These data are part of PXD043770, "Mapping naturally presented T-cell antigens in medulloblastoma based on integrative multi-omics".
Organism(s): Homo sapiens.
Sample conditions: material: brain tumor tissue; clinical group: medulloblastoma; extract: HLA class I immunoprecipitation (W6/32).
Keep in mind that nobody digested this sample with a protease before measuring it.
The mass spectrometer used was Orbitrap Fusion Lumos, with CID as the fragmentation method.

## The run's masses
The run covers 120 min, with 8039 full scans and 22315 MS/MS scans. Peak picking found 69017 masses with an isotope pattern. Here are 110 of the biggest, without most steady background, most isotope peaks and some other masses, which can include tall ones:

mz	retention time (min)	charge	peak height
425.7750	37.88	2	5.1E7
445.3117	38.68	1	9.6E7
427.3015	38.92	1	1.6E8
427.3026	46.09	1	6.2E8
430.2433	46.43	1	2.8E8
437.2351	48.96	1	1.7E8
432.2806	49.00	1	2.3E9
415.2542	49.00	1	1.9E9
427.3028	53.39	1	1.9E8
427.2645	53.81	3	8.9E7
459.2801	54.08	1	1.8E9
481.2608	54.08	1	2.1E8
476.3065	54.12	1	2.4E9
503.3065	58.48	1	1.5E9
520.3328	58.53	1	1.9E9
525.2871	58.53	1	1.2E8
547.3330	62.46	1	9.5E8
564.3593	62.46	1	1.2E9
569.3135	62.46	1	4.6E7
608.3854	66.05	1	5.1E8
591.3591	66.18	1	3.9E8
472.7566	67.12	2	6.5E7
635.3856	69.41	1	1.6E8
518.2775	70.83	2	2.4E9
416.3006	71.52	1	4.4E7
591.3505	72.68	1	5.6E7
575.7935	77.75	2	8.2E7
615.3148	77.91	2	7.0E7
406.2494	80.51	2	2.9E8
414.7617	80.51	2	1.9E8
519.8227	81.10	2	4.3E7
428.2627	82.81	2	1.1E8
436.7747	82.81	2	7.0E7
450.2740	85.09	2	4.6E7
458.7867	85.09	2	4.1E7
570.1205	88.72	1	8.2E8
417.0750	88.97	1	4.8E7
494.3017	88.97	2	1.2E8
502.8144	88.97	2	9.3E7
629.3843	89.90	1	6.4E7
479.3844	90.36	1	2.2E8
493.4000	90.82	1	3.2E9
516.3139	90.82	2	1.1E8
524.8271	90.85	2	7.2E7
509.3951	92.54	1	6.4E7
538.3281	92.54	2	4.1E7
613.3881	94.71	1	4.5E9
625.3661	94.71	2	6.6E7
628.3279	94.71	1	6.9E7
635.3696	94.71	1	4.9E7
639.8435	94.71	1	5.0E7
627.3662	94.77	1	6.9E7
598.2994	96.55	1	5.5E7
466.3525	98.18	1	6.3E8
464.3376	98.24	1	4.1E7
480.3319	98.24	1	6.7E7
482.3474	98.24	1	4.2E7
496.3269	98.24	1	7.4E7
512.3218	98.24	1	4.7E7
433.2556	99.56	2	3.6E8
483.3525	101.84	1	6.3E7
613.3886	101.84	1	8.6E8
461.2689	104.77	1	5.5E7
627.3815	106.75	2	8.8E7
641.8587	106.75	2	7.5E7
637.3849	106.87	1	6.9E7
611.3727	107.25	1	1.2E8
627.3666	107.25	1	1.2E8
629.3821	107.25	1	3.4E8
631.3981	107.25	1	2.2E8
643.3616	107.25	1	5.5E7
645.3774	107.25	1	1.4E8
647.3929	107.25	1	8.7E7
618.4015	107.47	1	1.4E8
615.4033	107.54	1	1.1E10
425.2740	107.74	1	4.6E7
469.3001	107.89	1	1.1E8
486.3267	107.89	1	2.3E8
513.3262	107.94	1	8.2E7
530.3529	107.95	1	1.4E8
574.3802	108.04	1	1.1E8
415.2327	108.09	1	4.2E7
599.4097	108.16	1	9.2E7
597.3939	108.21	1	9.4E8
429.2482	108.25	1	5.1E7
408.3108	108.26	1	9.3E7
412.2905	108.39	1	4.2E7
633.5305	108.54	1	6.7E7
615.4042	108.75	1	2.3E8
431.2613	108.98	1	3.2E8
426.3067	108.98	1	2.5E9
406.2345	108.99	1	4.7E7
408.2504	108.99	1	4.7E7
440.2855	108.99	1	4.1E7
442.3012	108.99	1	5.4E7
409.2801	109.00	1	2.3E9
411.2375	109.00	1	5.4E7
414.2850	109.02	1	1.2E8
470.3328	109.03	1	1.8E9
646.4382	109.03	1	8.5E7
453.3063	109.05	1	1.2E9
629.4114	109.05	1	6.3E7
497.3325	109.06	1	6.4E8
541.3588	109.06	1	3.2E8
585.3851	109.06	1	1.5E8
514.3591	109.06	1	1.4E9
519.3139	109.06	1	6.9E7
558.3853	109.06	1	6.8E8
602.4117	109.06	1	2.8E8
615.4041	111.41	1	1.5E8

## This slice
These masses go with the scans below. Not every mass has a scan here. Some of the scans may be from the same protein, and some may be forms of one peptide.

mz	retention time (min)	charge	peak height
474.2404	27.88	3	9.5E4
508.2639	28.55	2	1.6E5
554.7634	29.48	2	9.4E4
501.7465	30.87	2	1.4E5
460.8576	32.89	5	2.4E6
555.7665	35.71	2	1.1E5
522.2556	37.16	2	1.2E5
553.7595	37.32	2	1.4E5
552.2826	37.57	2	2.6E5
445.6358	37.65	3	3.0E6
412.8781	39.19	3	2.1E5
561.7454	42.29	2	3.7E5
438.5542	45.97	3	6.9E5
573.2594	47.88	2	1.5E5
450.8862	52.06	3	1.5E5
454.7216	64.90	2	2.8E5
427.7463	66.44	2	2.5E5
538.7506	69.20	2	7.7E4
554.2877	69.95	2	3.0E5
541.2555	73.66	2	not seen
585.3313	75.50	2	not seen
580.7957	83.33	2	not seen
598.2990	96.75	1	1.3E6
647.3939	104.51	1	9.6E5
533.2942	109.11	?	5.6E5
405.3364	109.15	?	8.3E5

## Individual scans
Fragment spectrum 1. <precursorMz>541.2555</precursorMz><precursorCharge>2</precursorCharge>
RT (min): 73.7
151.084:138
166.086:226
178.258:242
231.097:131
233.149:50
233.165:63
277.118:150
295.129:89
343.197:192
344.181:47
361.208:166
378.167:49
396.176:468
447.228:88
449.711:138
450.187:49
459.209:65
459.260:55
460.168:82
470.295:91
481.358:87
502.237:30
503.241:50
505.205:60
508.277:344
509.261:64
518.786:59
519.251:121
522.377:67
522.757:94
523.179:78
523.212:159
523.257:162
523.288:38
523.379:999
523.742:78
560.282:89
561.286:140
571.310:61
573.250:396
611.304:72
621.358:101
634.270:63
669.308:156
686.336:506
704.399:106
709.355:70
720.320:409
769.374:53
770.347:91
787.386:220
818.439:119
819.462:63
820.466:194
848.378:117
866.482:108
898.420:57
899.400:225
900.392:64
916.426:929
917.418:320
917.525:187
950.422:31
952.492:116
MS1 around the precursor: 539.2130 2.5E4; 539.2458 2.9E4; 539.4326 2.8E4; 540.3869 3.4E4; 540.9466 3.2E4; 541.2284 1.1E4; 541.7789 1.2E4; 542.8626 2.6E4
Annotated peaks: 166.086: y1+ +F; 295.129: y2+ +E; 396.176: y3+ +T; 509.261: y4+ +L; 231.097: b2+ +TE; 344.181: b3+ +L; 459.209: b4+ +D; 573.250: b5+ +N; 686.336: b6+ +L; 787.386: b7+ +T; 916.426: b8+ +E; 277.118: y2-H2O+; 378.167: y3-H2O+; 720.320: y6-H2O+; 669.308: b6-NH3+; 769.374: b7-H2O+; 898.420: b8-H2O+; 899.400: b8-NH3+
Potential peptides:
* TELDNLTEF	0.99
From: Nuclear inhibitor of protein phosphatase 1 (PPP1R8, Q12972)

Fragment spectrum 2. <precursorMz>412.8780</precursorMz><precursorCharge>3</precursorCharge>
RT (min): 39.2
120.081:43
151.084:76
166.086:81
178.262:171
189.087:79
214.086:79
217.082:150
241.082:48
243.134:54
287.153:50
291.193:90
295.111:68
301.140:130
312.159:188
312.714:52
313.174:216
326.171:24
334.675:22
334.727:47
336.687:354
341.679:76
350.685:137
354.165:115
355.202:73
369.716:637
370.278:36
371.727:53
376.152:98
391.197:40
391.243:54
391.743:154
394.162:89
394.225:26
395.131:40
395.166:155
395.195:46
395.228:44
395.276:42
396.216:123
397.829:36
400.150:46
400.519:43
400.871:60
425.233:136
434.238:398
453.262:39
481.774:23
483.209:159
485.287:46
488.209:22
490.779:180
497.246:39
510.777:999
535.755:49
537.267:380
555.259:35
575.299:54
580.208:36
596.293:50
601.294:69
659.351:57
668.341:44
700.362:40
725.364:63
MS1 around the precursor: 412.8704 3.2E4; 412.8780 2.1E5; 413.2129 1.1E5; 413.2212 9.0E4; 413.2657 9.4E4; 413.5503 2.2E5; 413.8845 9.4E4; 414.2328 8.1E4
Annotated peaks: 166.086: y1+ +F; 537.267: y4+ +NEK; 453.262: y7++ +RLV; 510.777: y8++ +D; 575.299: y9++ +E; 217.082: b2+ +SE; 488.209: b4+ +DR; 601.294: b5+ +L; 700.362: b6+ +V; 350.685: b6++; 341.679: b6-H2O++; 189.087: a2+; 120.081: imm F
Potential peptides:
* SEDRLVNEKF	0.99
From: Septin-9 (SEPTIN9, Q9UHD8)

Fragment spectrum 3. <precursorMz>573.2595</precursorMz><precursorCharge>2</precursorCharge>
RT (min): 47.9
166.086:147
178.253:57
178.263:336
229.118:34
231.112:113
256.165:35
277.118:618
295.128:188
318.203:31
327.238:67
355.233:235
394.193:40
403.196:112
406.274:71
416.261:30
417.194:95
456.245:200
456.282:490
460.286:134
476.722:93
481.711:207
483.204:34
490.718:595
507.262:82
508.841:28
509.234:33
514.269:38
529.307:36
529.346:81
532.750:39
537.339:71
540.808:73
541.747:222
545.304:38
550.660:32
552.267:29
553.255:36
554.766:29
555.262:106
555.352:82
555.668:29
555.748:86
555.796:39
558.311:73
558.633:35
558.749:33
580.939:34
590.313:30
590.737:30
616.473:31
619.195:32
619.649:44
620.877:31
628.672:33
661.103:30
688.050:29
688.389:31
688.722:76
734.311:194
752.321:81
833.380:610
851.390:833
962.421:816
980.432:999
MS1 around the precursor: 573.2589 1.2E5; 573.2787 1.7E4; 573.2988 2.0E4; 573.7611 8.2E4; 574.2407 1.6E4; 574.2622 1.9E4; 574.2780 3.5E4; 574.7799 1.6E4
Annotated peaks: 166.086: y1+ +F; 295.128: y2+ +E; 394.193: y3+ +V; 509.234: b4+; 752.321: b6+ +NE; 851.390: b7+ +V; 980.432: b8+ +E; 490.718: b8++; 277.118: y2-H2O+; 734.311: b6-H2O+; 833.380: b7-H2O+; 417.194: b7-H2O++; 962.421: b8-H2O+; 481.711: b8-H2O++; 229.118: int(EV)
Potential peptides:
* EEIHNEVEF	0.99
From: Alpha-ketoglutarate-dependent dioxygenase FTO (FTO, Q9C0B1)

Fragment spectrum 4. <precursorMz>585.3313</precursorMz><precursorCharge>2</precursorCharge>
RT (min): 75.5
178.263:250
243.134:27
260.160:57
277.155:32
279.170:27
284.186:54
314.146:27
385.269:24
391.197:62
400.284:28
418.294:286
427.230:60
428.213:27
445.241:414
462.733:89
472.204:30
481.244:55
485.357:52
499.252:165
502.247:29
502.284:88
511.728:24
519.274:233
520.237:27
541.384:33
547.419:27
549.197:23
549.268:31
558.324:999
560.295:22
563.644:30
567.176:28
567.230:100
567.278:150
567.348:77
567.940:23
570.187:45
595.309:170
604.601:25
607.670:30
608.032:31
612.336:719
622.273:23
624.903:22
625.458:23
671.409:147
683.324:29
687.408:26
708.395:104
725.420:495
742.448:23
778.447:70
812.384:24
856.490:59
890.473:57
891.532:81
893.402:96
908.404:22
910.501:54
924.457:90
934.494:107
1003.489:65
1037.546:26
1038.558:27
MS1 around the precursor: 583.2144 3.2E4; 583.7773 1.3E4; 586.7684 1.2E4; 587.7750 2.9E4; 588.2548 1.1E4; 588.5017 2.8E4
Annotated peaks: 260.160: y2+ +QL; 445.241: y4+ +GQ; 558.324: y5+ +I; 671.409: y6+ +I; 742.448: y7+ +A; 856.490: y8+ +N; 428.213: b4+; 499.252: b5+ +A; 612.336: b6+ +I; 725.420: b7+ +I; 910.501: b9+ +GQ; 1038.558: b10+ +Q; 243.134: y2-NH3+; 427.230: y4-H2O+; 481.244: b5-H2O+; 595.309: b6-NH3+; 708.395: b7-NH3+; 314.146: int(GQQ)
Potential peptides:
* AELNAIIGQQL	0.99
From: Transducin-like enhancer protein 4 (TLE4, Q04727)
Likely co-fragmented peptide: NYIEFTRIL, charge 2, m/z 584.82; its peaks: 391.197: b3+; 520.237: b4+; 778.447: y6+; 891.532: y7+; 924.457: b7+; 1037.546: b8+

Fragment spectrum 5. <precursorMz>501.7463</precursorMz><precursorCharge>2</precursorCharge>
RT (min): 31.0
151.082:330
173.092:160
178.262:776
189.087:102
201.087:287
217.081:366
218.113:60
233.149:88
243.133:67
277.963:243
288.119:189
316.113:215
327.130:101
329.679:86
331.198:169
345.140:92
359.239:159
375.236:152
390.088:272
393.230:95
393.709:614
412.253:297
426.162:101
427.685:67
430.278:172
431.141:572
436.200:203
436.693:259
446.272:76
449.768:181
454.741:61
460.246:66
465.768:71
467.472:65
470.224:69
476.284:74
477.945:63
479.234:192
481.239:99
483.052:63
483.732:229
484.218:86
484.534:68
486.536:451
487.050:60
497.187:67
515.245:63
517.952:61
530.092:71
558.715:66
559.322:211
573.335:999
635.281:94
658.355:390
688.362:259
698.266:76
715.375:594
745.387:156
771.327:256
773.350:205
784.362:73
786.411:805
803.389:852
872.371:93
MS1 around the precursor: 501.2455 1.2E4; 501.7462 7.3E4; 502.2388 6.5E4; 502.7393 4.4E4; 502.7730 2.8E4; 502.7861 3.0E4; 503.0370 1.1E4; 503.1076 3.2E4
Annotated peaks: 375.236: y3+ +RSL; 446.272: y4+ +A; 658.355: y6+ +PD; 329.679: y6++; 715.375: y7+ +G; 786.411: y8+ +A; 393.709: y8++; 217.081: b2+ +SE; 288.119: b3+ +A; 345.140: b4+ +G; 784.362: b8+; 436.200: b9++ +S; 327.130: b4-H2O+; 427.685: b9-NH3++; 189.087: a2+
Potential peptides:
* SEAGPDARSL	0.99
From: DNA-binding protein RFX2 (RFX2, P48378)
Likely co-fragmented peptide: AEDDPSRTL, charge 2, m/z 502.24; its peaks: 201.087: b2+; 233.149: y2+; 316.113: b3+; 431.141: b4+; 476.284: y4+; 573.335: y5+; 688.362: y6+; 771.327: b7+; 803.389: y7+; 872.371: b8+

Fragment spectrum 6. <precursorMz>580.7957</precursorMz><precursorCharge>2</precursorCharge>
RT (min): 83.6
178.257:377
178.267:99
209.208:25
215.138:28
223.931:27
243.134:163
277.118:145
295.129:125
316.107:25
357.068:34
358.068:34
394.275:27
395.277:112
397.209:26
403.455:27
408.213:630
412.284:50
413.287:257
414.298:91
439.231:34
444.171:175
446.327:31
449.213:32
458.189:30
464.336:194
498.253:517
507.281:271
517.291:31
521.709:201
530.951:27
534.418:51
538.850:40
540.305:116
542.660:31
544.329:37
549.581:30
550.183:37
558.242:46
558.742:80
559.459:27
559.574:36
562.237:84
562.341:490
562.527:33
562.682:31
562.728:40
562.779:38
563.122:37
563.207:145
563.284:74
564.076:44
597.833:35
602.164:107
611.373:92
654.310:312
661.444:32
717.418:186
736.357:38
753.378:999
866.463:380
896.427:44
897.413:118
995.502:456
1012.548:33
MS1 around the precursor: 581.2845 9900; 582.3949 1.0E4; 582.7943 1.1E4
Annotated peaks: 295.129: y2+ +EF; 408.213: y3+ +L; 507.281: y4+ +V; 717.418: y6+ +PI; 444.171: b4+; 654.310: b6+ +PI; 753.378: b7+ +V; 866.463: b8+ +L; 995.502: b9+ +E; 277.118: y2-H2O+; 736.357: b7-NH3+; 215.138: int(LE-CO); 243.134: int(LE)
Potential peptides:
* AEENPIVLEF	0.99
From: Kanadaptin (SLC4A1AP, Q9BWU0)

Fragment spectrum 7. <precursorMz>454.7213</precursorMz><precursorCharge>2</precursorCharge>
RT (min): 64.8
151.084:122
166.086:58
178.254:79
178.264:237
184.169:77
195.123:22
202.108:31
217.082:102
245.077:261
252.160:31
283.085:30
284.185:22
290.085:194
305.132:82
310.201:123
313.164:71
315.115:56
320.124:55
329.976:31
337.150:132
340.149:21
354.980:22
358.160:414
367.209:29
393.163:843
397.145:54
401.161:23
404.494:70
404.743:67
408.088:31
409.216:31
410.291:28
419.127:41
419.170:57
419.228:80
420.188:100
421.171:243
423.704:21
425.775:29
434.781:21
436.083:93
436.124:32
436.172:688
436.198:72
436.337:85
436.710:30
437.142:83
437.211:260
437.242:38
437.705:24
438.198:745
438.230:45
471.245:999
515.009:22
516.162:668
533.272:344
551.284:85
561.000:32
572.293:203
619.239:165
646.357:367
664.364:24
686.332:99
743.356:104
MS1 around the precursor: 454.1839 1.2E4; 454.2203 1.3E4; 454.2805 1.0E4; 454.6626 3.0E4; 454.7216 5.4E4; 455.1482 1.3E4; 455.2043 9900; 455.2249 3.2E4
Annotated peaks: 166.086: y1+ +F; 337.150: y3+ +NG; 438.198: y4+ +T; 551.284: y5+ +I; 664.364: y6+ +I; 245.077: b2+ +DE; 358.160: b3+ +I; 471.245: b4+ +I; 572.293: b5+ +T; 686.332: b6+ +N; 743.356: b7+ +G; 320.124: y3-NH3+; 420.188: y4-H2O+; 421.171: y4-NH3+; 533.272: y5-H2O+; 646.357: y6-H2O+; 340.149: b3-H2O+; 217.082: a2+
Potential peptides:
* DEIITNGF	0.99
From: NAD-dependent protein deacetylase sirtuin-1 (SIRT1, Q96EB6)

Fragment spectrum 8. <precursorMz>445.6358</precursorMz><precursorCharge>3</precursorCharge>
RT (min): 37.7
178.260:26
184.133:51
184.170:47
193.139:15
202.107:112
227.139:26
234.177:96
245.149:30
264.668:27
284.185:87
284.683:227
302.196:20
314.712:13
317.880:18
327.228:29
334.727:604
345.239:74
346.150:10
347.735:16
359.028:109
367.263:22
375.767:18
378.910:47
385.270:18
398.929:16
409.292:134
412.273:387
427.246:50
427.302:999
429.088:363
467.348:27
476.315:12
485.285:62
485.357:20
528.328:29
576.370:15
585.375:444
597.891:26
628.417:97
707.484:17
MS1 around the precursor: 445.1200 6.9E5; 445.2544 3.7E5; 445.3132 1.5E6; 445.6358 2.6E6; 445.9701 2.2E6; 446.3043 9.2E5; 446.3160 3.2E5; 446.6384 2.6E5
Annotated peaks: nothing assigned
Potential peptides: not identified

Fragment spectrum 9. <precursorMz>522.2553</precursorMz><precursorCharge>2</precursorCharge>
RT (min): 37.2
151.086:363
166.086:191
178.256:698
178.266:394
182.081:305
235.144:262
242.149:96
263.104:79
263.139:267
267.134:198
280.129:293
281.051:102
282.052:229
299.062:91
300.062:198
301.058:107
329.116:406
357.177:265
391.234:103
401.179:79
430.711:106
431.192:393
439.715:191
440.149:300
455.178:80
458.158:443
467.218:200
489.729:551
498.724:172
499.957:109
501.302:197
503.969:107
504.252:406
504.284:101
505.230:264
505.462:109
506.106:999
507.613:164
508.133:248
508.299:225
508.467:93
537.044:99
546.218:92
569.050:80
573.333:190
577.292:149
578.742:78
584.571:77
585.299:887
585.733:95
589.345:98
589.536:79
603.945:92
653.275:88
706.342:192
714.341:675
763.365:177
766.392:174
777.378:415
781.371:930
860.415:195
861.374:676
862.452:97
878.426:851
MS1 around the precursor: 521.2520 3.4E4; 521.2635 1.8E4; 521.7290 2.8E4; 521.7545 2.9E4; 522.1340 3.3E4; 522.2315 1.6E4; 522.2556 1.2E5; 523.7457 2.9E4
Annotated peaks: 166.086: y1+ +F; 267.134: y2+ +T; 467.218: y4+ +EA; 653.275: y6+ +GE; 781.371: y7+ +K; 263.139: b2+ +VY; 391.234: b3+ +K; 706.342: b6+ +GEE; 777.378: b7+ +A; 878.426: b8+ +T; 439.715: b8++; 763.365: y7-H2O+; 860.415: b8-H2O+; 430.711: b8-H2O++; 235.144: a2+
Potential peptides:
* VYKGEEATF	0.99
From: Fibronectin type III domain-containing protein 3B (FNDC3B, Q53EP0)
Likely co-fragmented peptide: DERAIEM(+15.99)Y, charge 2, m/z 521.73; its peaks: 182.081: y1+; 329.116: y2+; 401.179: b3+; 458.158: y3+; 585.299: b5+; 714.341: b6+; 861.374: b7+

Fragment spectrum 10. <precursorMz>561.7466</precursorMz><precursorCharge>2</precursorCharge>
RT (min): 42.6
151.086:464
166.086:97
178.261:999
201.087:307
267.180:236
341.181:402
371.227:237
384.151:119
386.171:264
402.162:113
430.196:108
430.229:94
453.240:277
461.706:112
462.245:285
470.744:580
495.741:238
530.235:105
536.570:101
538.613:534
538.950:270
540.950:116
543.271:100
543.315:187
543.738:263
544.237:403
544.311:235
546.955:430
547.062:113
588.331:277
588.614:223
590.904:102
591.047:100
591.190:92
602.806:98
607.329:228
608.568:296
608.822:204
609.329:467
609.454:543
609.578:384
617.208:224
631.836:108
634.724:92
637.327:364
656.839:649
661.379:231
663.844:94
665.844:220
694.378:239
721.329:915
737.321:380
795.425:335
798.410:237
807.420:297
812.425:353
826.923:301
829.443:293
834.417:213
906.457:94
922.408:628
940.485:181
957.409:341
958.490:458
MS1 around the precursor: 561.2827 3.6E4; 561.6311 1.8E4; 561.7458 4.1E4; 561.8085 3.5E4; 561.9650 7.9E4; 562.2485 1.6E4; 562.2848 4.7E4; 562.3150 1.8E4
Annotated peaks: 166.086: y1+ +F; 386.171: y3+ +YG; 721.329: y6+ +PTH; 922.408: y8+ +SN; 461.706: y8++; 201.087: b2+ +AE; 402.162: b4+ +SN; 737.321: b7+ +PTH; 957.409: b9+ +YG; 384.151: b4-H2O+
Potential peptides:
* AESNPTHYGF	0.90
From: Peroxisome assembly protein 12 (PEX12, O00623)

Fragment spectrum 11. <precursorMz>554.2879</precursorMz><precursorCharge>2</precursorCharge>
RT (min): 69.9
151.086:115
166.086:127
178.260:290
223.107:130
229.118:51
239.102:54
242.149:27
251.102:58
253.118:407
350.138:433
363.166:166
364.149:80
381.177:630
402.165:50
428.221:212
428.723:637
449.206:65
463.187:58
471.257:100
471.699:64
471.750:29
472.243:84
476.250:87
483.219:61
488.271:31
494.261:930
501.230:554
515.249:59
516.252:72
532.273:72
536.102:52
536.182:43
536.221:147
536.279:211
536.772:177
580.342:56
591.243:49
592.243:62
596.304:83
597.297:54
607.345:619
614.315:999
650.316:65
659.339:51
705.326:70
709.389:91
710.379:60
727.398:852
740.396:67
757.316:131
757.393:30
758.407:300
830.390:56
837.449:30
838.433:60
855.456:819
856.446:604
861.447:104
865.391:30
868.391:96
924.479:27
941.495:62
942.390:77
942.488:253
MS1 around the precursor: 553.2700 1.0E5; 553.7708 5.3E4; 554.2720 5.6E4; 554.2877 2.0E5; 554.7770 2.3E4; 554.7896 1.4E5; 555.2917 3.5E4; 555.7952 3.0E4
Annotated peaks: 166.086: y1+ +F; 253.118: y2+ +S; 381.177: y3+ +Q; 494.261: y4+ +L; 607.345: y5+ +L; 229.118: b2+ +VE; 501.230: b5+ +SGQ; 614.315: b6+ +L; 727.398: b7+ +L; 855.456: b8+ +Q; 942.488: b9+ +S; 363.166: y3-H2O+; 364.149: y3-NH3+; 476.250: y4-H2O+; 861.447: y8-H2O+; 483.219: b5-H2O+; 596.304: b6-H2O+; 709.389: b7-H2O+; 837.449: b8-H2O+; 838.433: b8-NH3+; 924.479: b9-H2O+; 242.149: int(QL)
Potential peptides:
* VESGQLLQSF	0.99
From: Guanine nucleotide-binding protein subunit beta-5 (GNB5, O14775)

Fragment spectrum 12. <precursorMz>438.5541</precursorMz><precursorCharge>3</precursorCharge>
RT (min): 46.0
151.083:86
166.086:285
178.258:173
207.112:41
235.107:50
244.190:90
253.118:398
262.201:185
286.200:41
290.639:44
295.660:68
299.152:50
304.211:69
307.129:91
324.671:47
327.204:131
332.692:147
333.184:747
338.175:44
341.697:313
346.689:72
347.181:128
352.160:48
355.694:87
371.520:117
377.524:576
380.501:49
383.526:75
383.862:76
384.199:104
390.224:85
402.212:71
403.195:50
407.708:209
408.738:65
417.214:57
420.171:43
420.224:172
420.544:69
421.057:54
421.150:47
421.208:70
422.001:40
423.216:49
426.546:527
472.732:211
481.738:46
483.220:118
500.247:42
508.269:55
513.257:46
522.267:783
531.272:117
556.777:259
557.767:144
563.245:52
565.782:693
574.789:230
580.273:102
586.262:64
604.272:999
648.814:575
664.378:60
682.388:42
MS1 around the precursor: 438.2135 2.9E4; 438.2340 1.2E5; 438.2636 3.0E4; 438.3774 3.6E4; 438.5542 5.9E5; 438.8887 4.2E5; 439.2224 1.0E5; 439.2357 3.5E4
Annotated peaks: 166.086: y1+ +F; 253.118: y2+ +S; 604.272: y5+ +DHV; 407.708: y7++ +PI; 500.247: b4+; 299.152: b5++ +P; 355.694: b6++ +I; 481.738: b8++ +DH; 531.272: b9++ +V; 574.789: b10++ +S; 235.107: y2-H2O+; 586.262: y5-H2O+; 483.220: b4-NH3+; 580.273: b5-NH3+; 290.639: b5-NH3++; 346.689: b6-H2O++; 347.181: b6-NH3++; 472.732: b8-H2O++; 522.267: b9-H2O++; 565.782: b10-H2O++; 352.160: int(DHV)
Potential peptides:
* QEKNPIDHVSF	0.99
From: Deoxynucleoside triphosphate triphosphohydrolase SAMHD1 (SAMHD1, Q9Y3Z3)

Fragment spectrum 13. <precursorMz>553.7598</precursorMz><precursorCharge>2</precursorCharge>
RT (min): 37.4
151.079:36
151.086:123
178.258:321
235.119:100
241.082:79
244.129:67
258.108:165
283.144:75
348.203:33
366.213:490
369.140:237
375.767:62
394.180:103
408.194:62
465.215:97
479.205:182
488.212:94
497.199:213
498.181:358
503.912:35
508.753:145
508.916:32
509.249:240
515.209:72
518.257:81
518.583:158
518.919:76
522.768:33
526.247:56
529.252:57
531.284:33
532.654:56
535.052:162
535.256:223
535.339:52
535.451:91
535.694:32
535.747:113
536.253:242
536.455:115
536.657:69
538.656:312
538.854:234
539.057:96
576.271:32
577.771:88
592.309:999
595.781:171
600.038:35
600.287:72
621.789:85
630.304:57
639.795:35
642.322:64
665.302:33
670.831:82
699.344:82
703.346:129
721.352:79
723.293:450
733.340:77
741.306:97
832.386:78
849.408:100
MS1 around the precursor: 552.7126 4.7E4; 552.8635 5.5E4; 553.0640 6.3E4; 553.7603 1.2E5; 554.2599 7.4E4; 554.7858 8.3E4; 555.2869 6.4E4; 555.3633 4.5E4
Annotated peaks: 366.213: y3+ +PHL; 592.309: y5+ +PE; 721.352: y6+ +E; 849.408: y7+ +Q; 258.108: b2+ +QE; 515.209: b4+ +QE; 741.306: b6+ +PE; 488.212: b8++ +PH; 348.203: y3-H2O+; 703.346: y6-H2O+; 832.386: y7-NH3+; 241.082: b2-NH3+; 369.140: b3-NH3+; 497.199: b4-H2O+; 498.181: b4-NH3+; 723.293: b6-H2O+; 479.205: b8-H2O++; 235.119: int(PH)
Potential peptides:
* QEQEPEPHL	0.99
From: Drebrin (DBN1, Q16643)

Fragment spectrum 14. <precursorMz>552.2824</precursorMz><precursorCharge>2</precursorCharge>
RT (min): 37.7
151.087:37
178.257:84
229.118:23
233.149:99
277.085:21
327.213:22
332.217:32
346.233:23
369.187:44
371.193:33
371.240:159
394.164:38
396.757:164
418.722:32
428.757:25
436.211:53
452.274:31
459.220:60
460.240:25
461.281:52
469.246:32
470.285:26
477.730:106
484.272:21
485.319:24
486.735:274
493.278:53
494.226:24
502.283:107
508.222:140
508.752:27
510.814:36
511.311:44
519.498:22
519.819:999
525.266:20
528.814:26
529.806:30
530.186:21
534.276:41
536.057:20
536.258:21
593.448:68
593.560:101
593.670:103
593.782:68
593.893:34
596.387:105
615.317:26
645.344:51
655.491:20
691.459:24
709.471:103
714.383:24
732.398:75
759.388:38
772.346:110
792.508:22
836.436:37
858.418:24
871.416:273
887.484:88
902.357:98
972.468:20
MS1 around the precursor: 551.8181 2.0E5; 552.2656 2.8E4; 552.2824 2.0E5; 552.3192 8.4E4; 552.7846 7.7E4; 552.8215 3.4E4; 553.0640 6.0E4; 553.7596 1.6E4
Annotated peaks: 233.149: y2+ +TL; 332.217: y3+ +V; 645.344: y6+ +PSE; 759.388: y7+ +N; 887.484: y8+ +K; 459.220: b4+; 772.346: b7+ +PSE; 871.416: b8+ +V; 436.211: b8++; 972.468: b9+ +T; 486.735: b9++; 477.730: b9-H2O++
Potential peptides:
* SEKNPSEVTL	0.99
From: Very large A-kinase anchor protein (CRYBG3, Q68DQ2)

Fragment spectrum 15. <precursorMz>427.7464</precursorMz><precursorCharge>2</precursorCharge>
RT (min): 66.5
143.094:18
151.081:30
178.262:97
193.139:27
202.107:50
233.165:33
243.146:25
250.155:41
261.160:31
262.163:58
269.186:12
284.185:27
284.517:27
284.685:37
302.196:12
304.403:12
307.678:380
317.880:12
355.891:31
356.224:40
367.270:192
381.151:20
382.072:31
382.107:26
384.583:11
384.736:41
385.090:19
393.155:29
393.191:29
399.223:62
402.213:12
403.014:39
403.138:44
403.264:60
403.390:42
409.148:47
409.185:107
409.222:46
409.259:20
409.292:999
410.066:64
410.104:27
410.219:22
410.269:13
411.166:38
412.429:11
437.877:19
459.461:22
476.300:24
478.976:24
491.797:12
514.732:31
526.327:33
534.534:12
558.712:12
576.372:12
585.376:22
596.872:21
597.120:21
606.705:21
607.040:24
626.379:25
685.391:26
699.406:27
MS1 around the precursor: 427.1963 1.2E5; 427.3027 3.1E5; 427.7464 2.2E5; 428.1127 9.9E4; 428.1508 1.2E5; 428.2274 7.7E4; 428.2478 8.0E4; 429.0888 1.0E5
Annotated peaks: nothing assigned
Potential peptides: unknown

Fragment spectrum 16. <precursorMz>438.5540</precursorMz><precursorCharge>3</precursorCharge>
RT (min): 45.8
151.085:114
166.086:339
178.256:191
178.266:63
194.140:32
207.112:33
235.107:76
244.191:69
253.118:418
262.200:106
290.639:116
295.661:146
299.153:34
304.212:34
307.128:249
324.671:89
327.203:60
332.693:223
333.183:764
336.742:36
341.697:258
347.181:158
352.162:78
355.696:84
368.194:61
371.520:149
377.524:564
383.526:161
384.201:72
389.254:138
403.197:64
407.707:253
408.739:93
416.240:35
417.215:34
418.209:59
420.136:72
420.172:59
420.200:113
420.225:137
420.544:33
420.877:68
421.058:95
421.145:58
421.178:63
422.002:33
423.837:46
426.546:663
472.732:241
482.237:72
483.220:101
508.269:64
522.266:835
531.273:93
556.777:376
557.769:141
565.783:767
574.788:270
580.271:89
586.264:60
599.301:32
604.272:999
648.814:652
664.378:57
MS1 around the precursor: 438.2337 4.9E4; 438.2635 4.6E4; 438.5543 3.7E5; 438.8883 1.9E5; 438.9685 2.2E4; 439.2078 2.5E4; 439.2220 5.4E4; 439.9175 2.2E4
The same precursor as scan 12 and at about the same time. Recurring here: scan 12's b5++, b6++, b9++, b10++, y1+, y2+, y5+ and y7++.
Annotated peaks: 166.086: y1+ +F; 253.118: y2+ +S; 604.272: y5+ +DHV; 407.707: y7++ +PI; 299.153: b5++; 355.696: b6++ +I; 531.273: b9++ +DHV; 574.788: b10++ +S; 235.107: y2-H2O+; 586.264: y5-H2O+; 368.194: b3-H2O+; 482.237: b4-H2O+; 483.220: b4-NH3+; 580.271: b5-NH3+; 290.639: b5-NH3++; 347.181: b6-NH3++; 472.732: b8-H2O++; 522.266: b9-H2O++; 565.783: b10-H2O++; 352.162: int(DHV)
Potential peptides:
* QEKNPIDHVSF	0.99
From: Deoxynucleoside triphosphate triphosphohydrolase SAMHD1 (SAMHD1, Q9Y3Z3)

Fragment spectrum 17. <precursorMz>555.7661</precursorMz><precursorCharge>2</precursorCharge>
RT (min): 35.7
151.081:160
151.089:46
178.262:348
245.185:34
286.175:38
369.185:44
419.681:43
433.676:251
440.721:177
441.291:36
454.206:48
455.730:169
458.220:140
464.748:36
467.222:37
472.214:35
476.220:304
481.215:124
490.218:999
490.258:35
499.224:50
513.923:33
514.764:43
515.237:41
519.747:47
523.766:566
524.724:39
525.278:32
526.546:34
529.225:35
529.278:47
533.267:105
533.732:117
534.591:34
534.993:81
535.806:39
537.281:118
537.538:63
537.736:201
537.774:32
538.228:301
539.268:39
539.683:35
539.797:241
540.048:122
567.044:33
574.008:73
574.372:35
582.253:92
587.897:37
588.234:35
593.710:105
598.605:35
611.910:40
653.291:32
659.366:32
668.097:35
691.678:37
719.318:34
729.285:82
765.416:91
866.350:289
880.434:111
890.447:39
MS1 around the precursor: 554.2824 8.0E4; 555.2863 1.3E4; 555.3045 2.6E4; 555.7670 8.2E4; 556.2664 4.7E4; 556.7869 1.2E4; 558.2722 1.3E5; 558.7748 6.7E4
Annotated peaks: 245.185: y2+ +LL; 529.278: y4+ +M(+15.99)H; 765.416: y6+ +HV; 880.434: y7+ +D; 440.721: y7++; 582.253: b5+; 729.285: b6+ +M(+15.99); 866.350: b7+ +H; 433.676: b7++; 490.218: b8++ +L; 481.215: b8-H2O++; 523.766: prec-CH4SO++
Potential peptides:
* TEDHVM(+15.99)HLL	0.99
From: HLA class II histocompatibility antigen gamma chain (CD74, P04233)

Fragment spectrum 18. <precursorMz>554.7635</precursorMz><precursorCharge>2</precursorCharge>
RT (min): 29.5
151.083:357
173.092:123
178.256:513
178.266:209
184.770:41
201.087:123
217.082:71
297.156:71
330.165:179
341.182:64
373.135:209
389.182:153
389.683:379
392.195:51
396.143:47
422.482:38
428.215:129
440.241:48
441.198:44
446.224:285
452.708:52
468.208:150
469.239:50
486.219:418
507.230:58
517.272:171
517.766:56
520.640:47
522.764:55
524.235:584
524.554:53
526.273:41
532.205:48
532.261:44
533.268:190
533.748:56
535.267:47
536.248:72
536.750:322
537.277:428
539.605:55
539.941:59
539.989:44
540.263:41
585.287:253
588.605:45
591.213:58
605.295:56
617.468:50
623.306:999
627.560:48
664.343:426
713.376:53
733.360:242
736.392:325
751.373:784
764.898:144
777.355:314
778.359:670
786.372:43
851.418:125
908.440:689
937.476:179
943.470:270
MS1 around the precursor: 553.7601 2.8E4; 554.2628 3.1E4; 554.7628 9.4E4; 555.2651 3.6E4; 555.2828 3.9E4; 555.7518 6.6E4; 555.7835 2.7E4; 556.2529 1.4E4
Annotated peaks: 396.143: y3+ +TEM(+15.99); 524.235: y4+ +K; 623.306: y5+ +V; 736.392: y6+ +I; 851.418: y7+ +D; 908.440: y8+ +G; 201.087: b2+ +AE; 373.135: b4+ +GD; 486.219: b5+ +I; 585.287: b6+ +V; 713.376: b7+ +K; 943.470: b9+ +TE; 605.295: y5-H2O+; 468.208: b5-H2O+; 173.092: a2+; 522.764: prec-CH4SO++
Potential peptides:
* AEGDIVKTEM(+15.99)	0.99
From: Very large A-kinase anchor protein (CRYBG3, Q68DQ2)

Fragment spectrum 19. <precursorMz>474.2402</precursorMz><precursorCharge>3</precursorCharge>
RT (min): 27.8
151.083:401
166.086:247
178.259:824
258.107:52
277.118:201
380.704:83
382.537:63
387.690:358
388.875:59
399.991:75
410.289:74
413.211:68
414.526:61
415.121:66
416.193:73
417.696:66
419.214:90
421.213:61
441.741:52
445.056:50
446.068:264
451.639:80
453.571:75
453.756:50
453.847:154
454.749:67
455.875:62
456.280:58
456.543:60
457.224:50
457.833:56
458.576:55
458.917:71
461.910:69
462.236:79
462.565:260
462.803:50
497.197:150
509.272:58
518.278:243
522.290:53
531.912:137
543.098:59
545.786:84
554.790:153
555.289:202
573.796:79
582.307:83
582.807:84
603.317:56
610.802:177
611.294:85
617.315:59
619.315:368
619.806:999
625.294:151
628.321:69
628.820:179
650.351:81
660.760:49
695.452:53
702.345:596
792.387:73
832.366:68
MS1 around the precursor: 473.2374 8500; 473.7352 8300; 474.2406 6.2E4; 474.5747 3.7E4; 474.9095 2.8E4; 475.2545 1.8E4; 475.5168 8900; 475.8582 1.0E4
Annotated peaks: 166.086: y1+ +F; 522.290: y4+ +KVE; 650.351: y5+ +Q; 453.756: y7++ +KQ; 518.278: y8++ +E; 582.307: y9++ +Q; 258.107: b2+ +QE; 628.321: b10++; 277.118: y2-H2O+; 380.704: y6-H2O++; 509.272: y8-H2O++; 573.796: y9-NH3++; 497.197: b4-H2O+; 625.294: b5-H2O+; 554.790: b9-H2O++; 555.289: b9-NH3++; 619.315: b10-H2O++; 619.806: b10-NH3++; 582.807: y9++ iso1
Potential peptides:
* QEQEKQQKVEF	0.99
From: Sperm-associated antigen 7 (SPAG7, O75391)

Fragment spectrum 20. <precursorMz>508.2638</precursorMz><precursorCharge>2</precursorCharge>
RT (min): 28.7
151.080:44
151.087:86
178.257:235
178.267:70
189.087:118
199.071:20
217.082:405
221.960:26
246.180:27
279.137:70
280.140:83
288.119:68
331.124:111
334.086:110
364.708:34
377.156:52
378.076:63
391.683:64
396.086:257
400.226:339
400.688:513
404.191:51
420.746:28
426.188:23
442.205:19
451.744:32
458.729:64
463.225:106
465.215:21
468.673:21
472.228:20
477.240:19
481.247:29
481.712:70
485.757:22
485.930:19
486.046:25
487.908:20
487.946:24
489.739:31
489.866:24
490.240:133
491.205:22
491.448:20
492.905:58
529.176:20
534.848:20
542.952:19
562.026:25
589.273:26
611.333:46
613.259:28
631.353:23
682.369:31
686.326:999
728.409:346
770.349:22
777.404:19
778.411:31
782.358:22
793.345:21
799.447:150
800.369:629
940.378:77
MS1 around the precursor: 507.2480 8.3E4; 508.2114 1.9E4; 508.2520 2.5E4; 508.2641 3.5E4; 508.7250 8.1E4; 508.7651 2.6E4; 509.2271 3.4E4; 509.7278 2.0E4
Annotated peaks: 246.180: y2+ +KV; 631.353: y5+ +FTH; 728.409: y6+ +P; 364.708: y6++; 799.447: y7+ +A; 400.226: y7++; 217.082: b2+ +SE; 288.119: b3+ +A; 770.349: b7+; 199.071: b2-H2O+; 189.087: a2+; 611.333: int(PFTHK)
Potential peptides:
* SEAPFTHKV	0.99
From: Nexilin (NEXN, Q0ZGT2)
Likely co-fragmented peptide: SENPGQTHF, charge 2, m/z 508.73; its peaks: 331.124: b3+; 404.191: y3+; 589.273: y5+; 613.259: b6+; 686.326: y6+; 800.369: y7+

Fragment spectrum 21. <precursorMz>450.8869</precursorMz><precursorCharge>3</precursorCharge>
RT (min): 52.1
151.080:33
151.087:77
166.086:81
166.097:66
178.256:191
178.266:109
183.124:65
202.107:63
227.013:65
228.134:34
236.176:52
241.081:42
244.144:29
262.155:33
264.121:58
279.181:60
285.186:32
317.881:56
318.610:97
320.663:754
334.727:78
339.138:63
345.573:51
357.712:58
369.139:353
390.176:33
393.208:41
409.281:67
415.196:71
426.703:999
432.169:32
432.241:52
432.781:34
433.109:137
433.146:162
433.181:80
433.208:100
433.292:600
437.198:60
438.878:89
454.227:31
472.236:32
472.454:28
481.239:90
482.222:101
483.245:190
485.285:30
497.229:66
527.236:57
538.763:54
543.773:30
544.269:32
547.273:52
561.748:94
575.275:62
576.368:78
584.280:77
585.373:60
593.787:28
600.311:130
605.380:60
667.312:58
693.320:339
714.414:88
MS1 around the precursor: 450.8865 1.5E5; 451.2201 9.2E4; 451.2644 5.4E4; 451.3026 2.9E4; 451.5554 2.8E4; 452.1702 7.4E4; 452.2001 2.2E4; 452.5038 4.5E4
Annotated peaks: 166.086: y1+ +F; 390.176: y3+ +SH; 527.236: y4+ +H; 264.121: y4++; 320.663: y5++ +L; 426.703: y7++ +PD; 483.245: y8++ +L; 547.273: y9++ +Q; 481.239: b8++; 538.763: y9-NH3++; 241.081: b2-NH3+; 369.139: b3-NH3+; 482.222: b4-NH3+; 693.320: b6-H2O+; 472.236: b8-H2O++; 584.280: b10-H2O++; 454.227: int(QLPD)
Potential peptides:
* QEQLPDLHSHF	0.99
From: Rab GTPase-activating protein 1-like (RABGAP1L, Q5R372)

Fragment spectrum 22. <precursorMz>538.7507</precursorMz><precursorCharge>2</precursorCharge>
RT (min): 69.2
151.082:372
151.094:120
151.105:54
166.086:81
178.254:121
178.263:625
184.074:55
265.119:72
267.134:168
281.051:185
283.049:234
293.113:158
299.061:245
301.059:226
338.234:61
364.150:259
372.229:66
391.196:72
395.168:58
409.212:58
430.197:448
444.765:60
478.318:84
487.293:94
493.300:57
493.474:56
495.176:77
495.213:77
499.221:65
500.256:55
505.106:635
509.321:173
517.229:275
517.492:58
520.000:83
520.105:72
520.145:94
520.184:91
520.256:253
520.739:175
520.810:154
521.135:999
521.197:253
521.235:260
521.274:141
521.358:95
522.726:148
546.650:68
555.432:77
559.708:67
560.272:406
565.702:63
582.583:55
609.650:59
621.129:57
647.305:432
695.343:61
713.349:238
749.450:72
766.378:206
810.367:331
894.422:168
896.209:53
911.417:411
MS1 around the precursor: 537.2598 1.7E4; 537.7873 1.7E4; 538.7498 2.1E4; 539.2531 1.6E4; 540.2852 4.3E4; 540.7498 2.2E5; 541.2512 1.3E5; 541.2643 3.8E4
Annotated peaks: 166.086: y1+ +F; 267.134: y2+ +T; 430.197: y3+ +Y; 517.229: y4+ +S; 713.349: y6+ +PV; 293.113: b2+ +YE; 364.150: b3+ +A; 560.272: b5+ +PV; 647.305: b6+ +S; 810.367: b7+ +Y; 911.417: b8+ +T; 499.221: y4-H2O+; 695.343: y6-H2O+; 766.378: y7-H2O+; 265.119: a2+
Potential peptides:
* YEAPVSYTF	0.99
From: Cingulin-like protein 1 (CGNL1, Q0VF96)

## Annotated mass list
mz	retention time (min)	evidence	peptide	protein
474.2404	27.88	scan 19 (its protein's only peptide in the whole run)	QEQEKQQKVEF	SPAG7 (rests on one peptide)
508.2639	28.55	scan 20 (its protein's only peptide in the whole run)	SEAPFTHKV	NEXN (rests on one peptide)
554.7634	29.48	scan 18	AEGDIVKTEM(+15.99)	CRYBG3
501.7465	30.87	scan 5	SEAGPDARSL	RFX2
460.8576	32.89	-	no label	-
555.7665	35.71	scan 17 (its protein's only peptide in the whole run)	TEDHVM(+15.99)HLL	CD74 (rests on one peptide)
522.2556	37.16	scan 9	VYKGEEATF	FNDC3B
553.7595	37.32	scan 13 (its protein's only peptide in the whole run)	QEQEPEPHL	DBN1 (rests on one peptide)
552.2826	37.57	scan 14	SEKNPSEVTL	CRYBG3
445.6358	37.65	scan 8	no label	-
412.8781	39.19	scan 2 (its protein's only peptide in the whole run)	SEDRLVNEKF	SEPTIN9 (rests on one peptide)
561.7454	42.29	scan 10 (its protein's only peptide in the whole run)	AESNPTHYGF	PEX12 (rests on one peptide)
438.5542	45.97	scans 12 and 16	QEKNPIDHVSF	SAMHD1
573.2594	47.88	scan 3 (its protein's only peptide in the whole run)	EEIHNEVEF	FTO (rests on one peptide)
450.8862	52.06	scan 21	QEQLPDLHSHF	RABGAP1L
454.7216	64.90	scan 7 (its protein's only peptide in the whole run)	DEIITNGF	SIRT1 (rests on one peptide)
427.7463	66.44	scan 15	no label	-
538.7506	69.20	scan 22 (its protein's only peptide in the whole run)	YEAPVSYTF	CGNL1 (rests on one peptide)
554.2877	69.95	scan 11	VESGQLLQSF	GNB5
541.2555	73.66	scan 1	TELDNLTEF	PPP1R8
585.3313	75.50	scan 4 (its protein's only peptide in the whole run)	AELNAIIGQQL	TLE4 (rests on one peptide)
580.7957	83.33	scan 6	AEENPIVLEF	SLC4A1AP
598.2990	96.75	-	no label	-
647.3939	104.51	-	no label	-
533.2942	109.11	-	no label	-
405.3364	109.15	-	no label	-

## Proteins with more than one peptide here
- Scans 14 and 18: 2 peptides of Very large A-kinase anchor protein (CRYBG3, Q68DQ2). These scans cover residues 1244-1253 and 1651-1660 of its 2970 residues.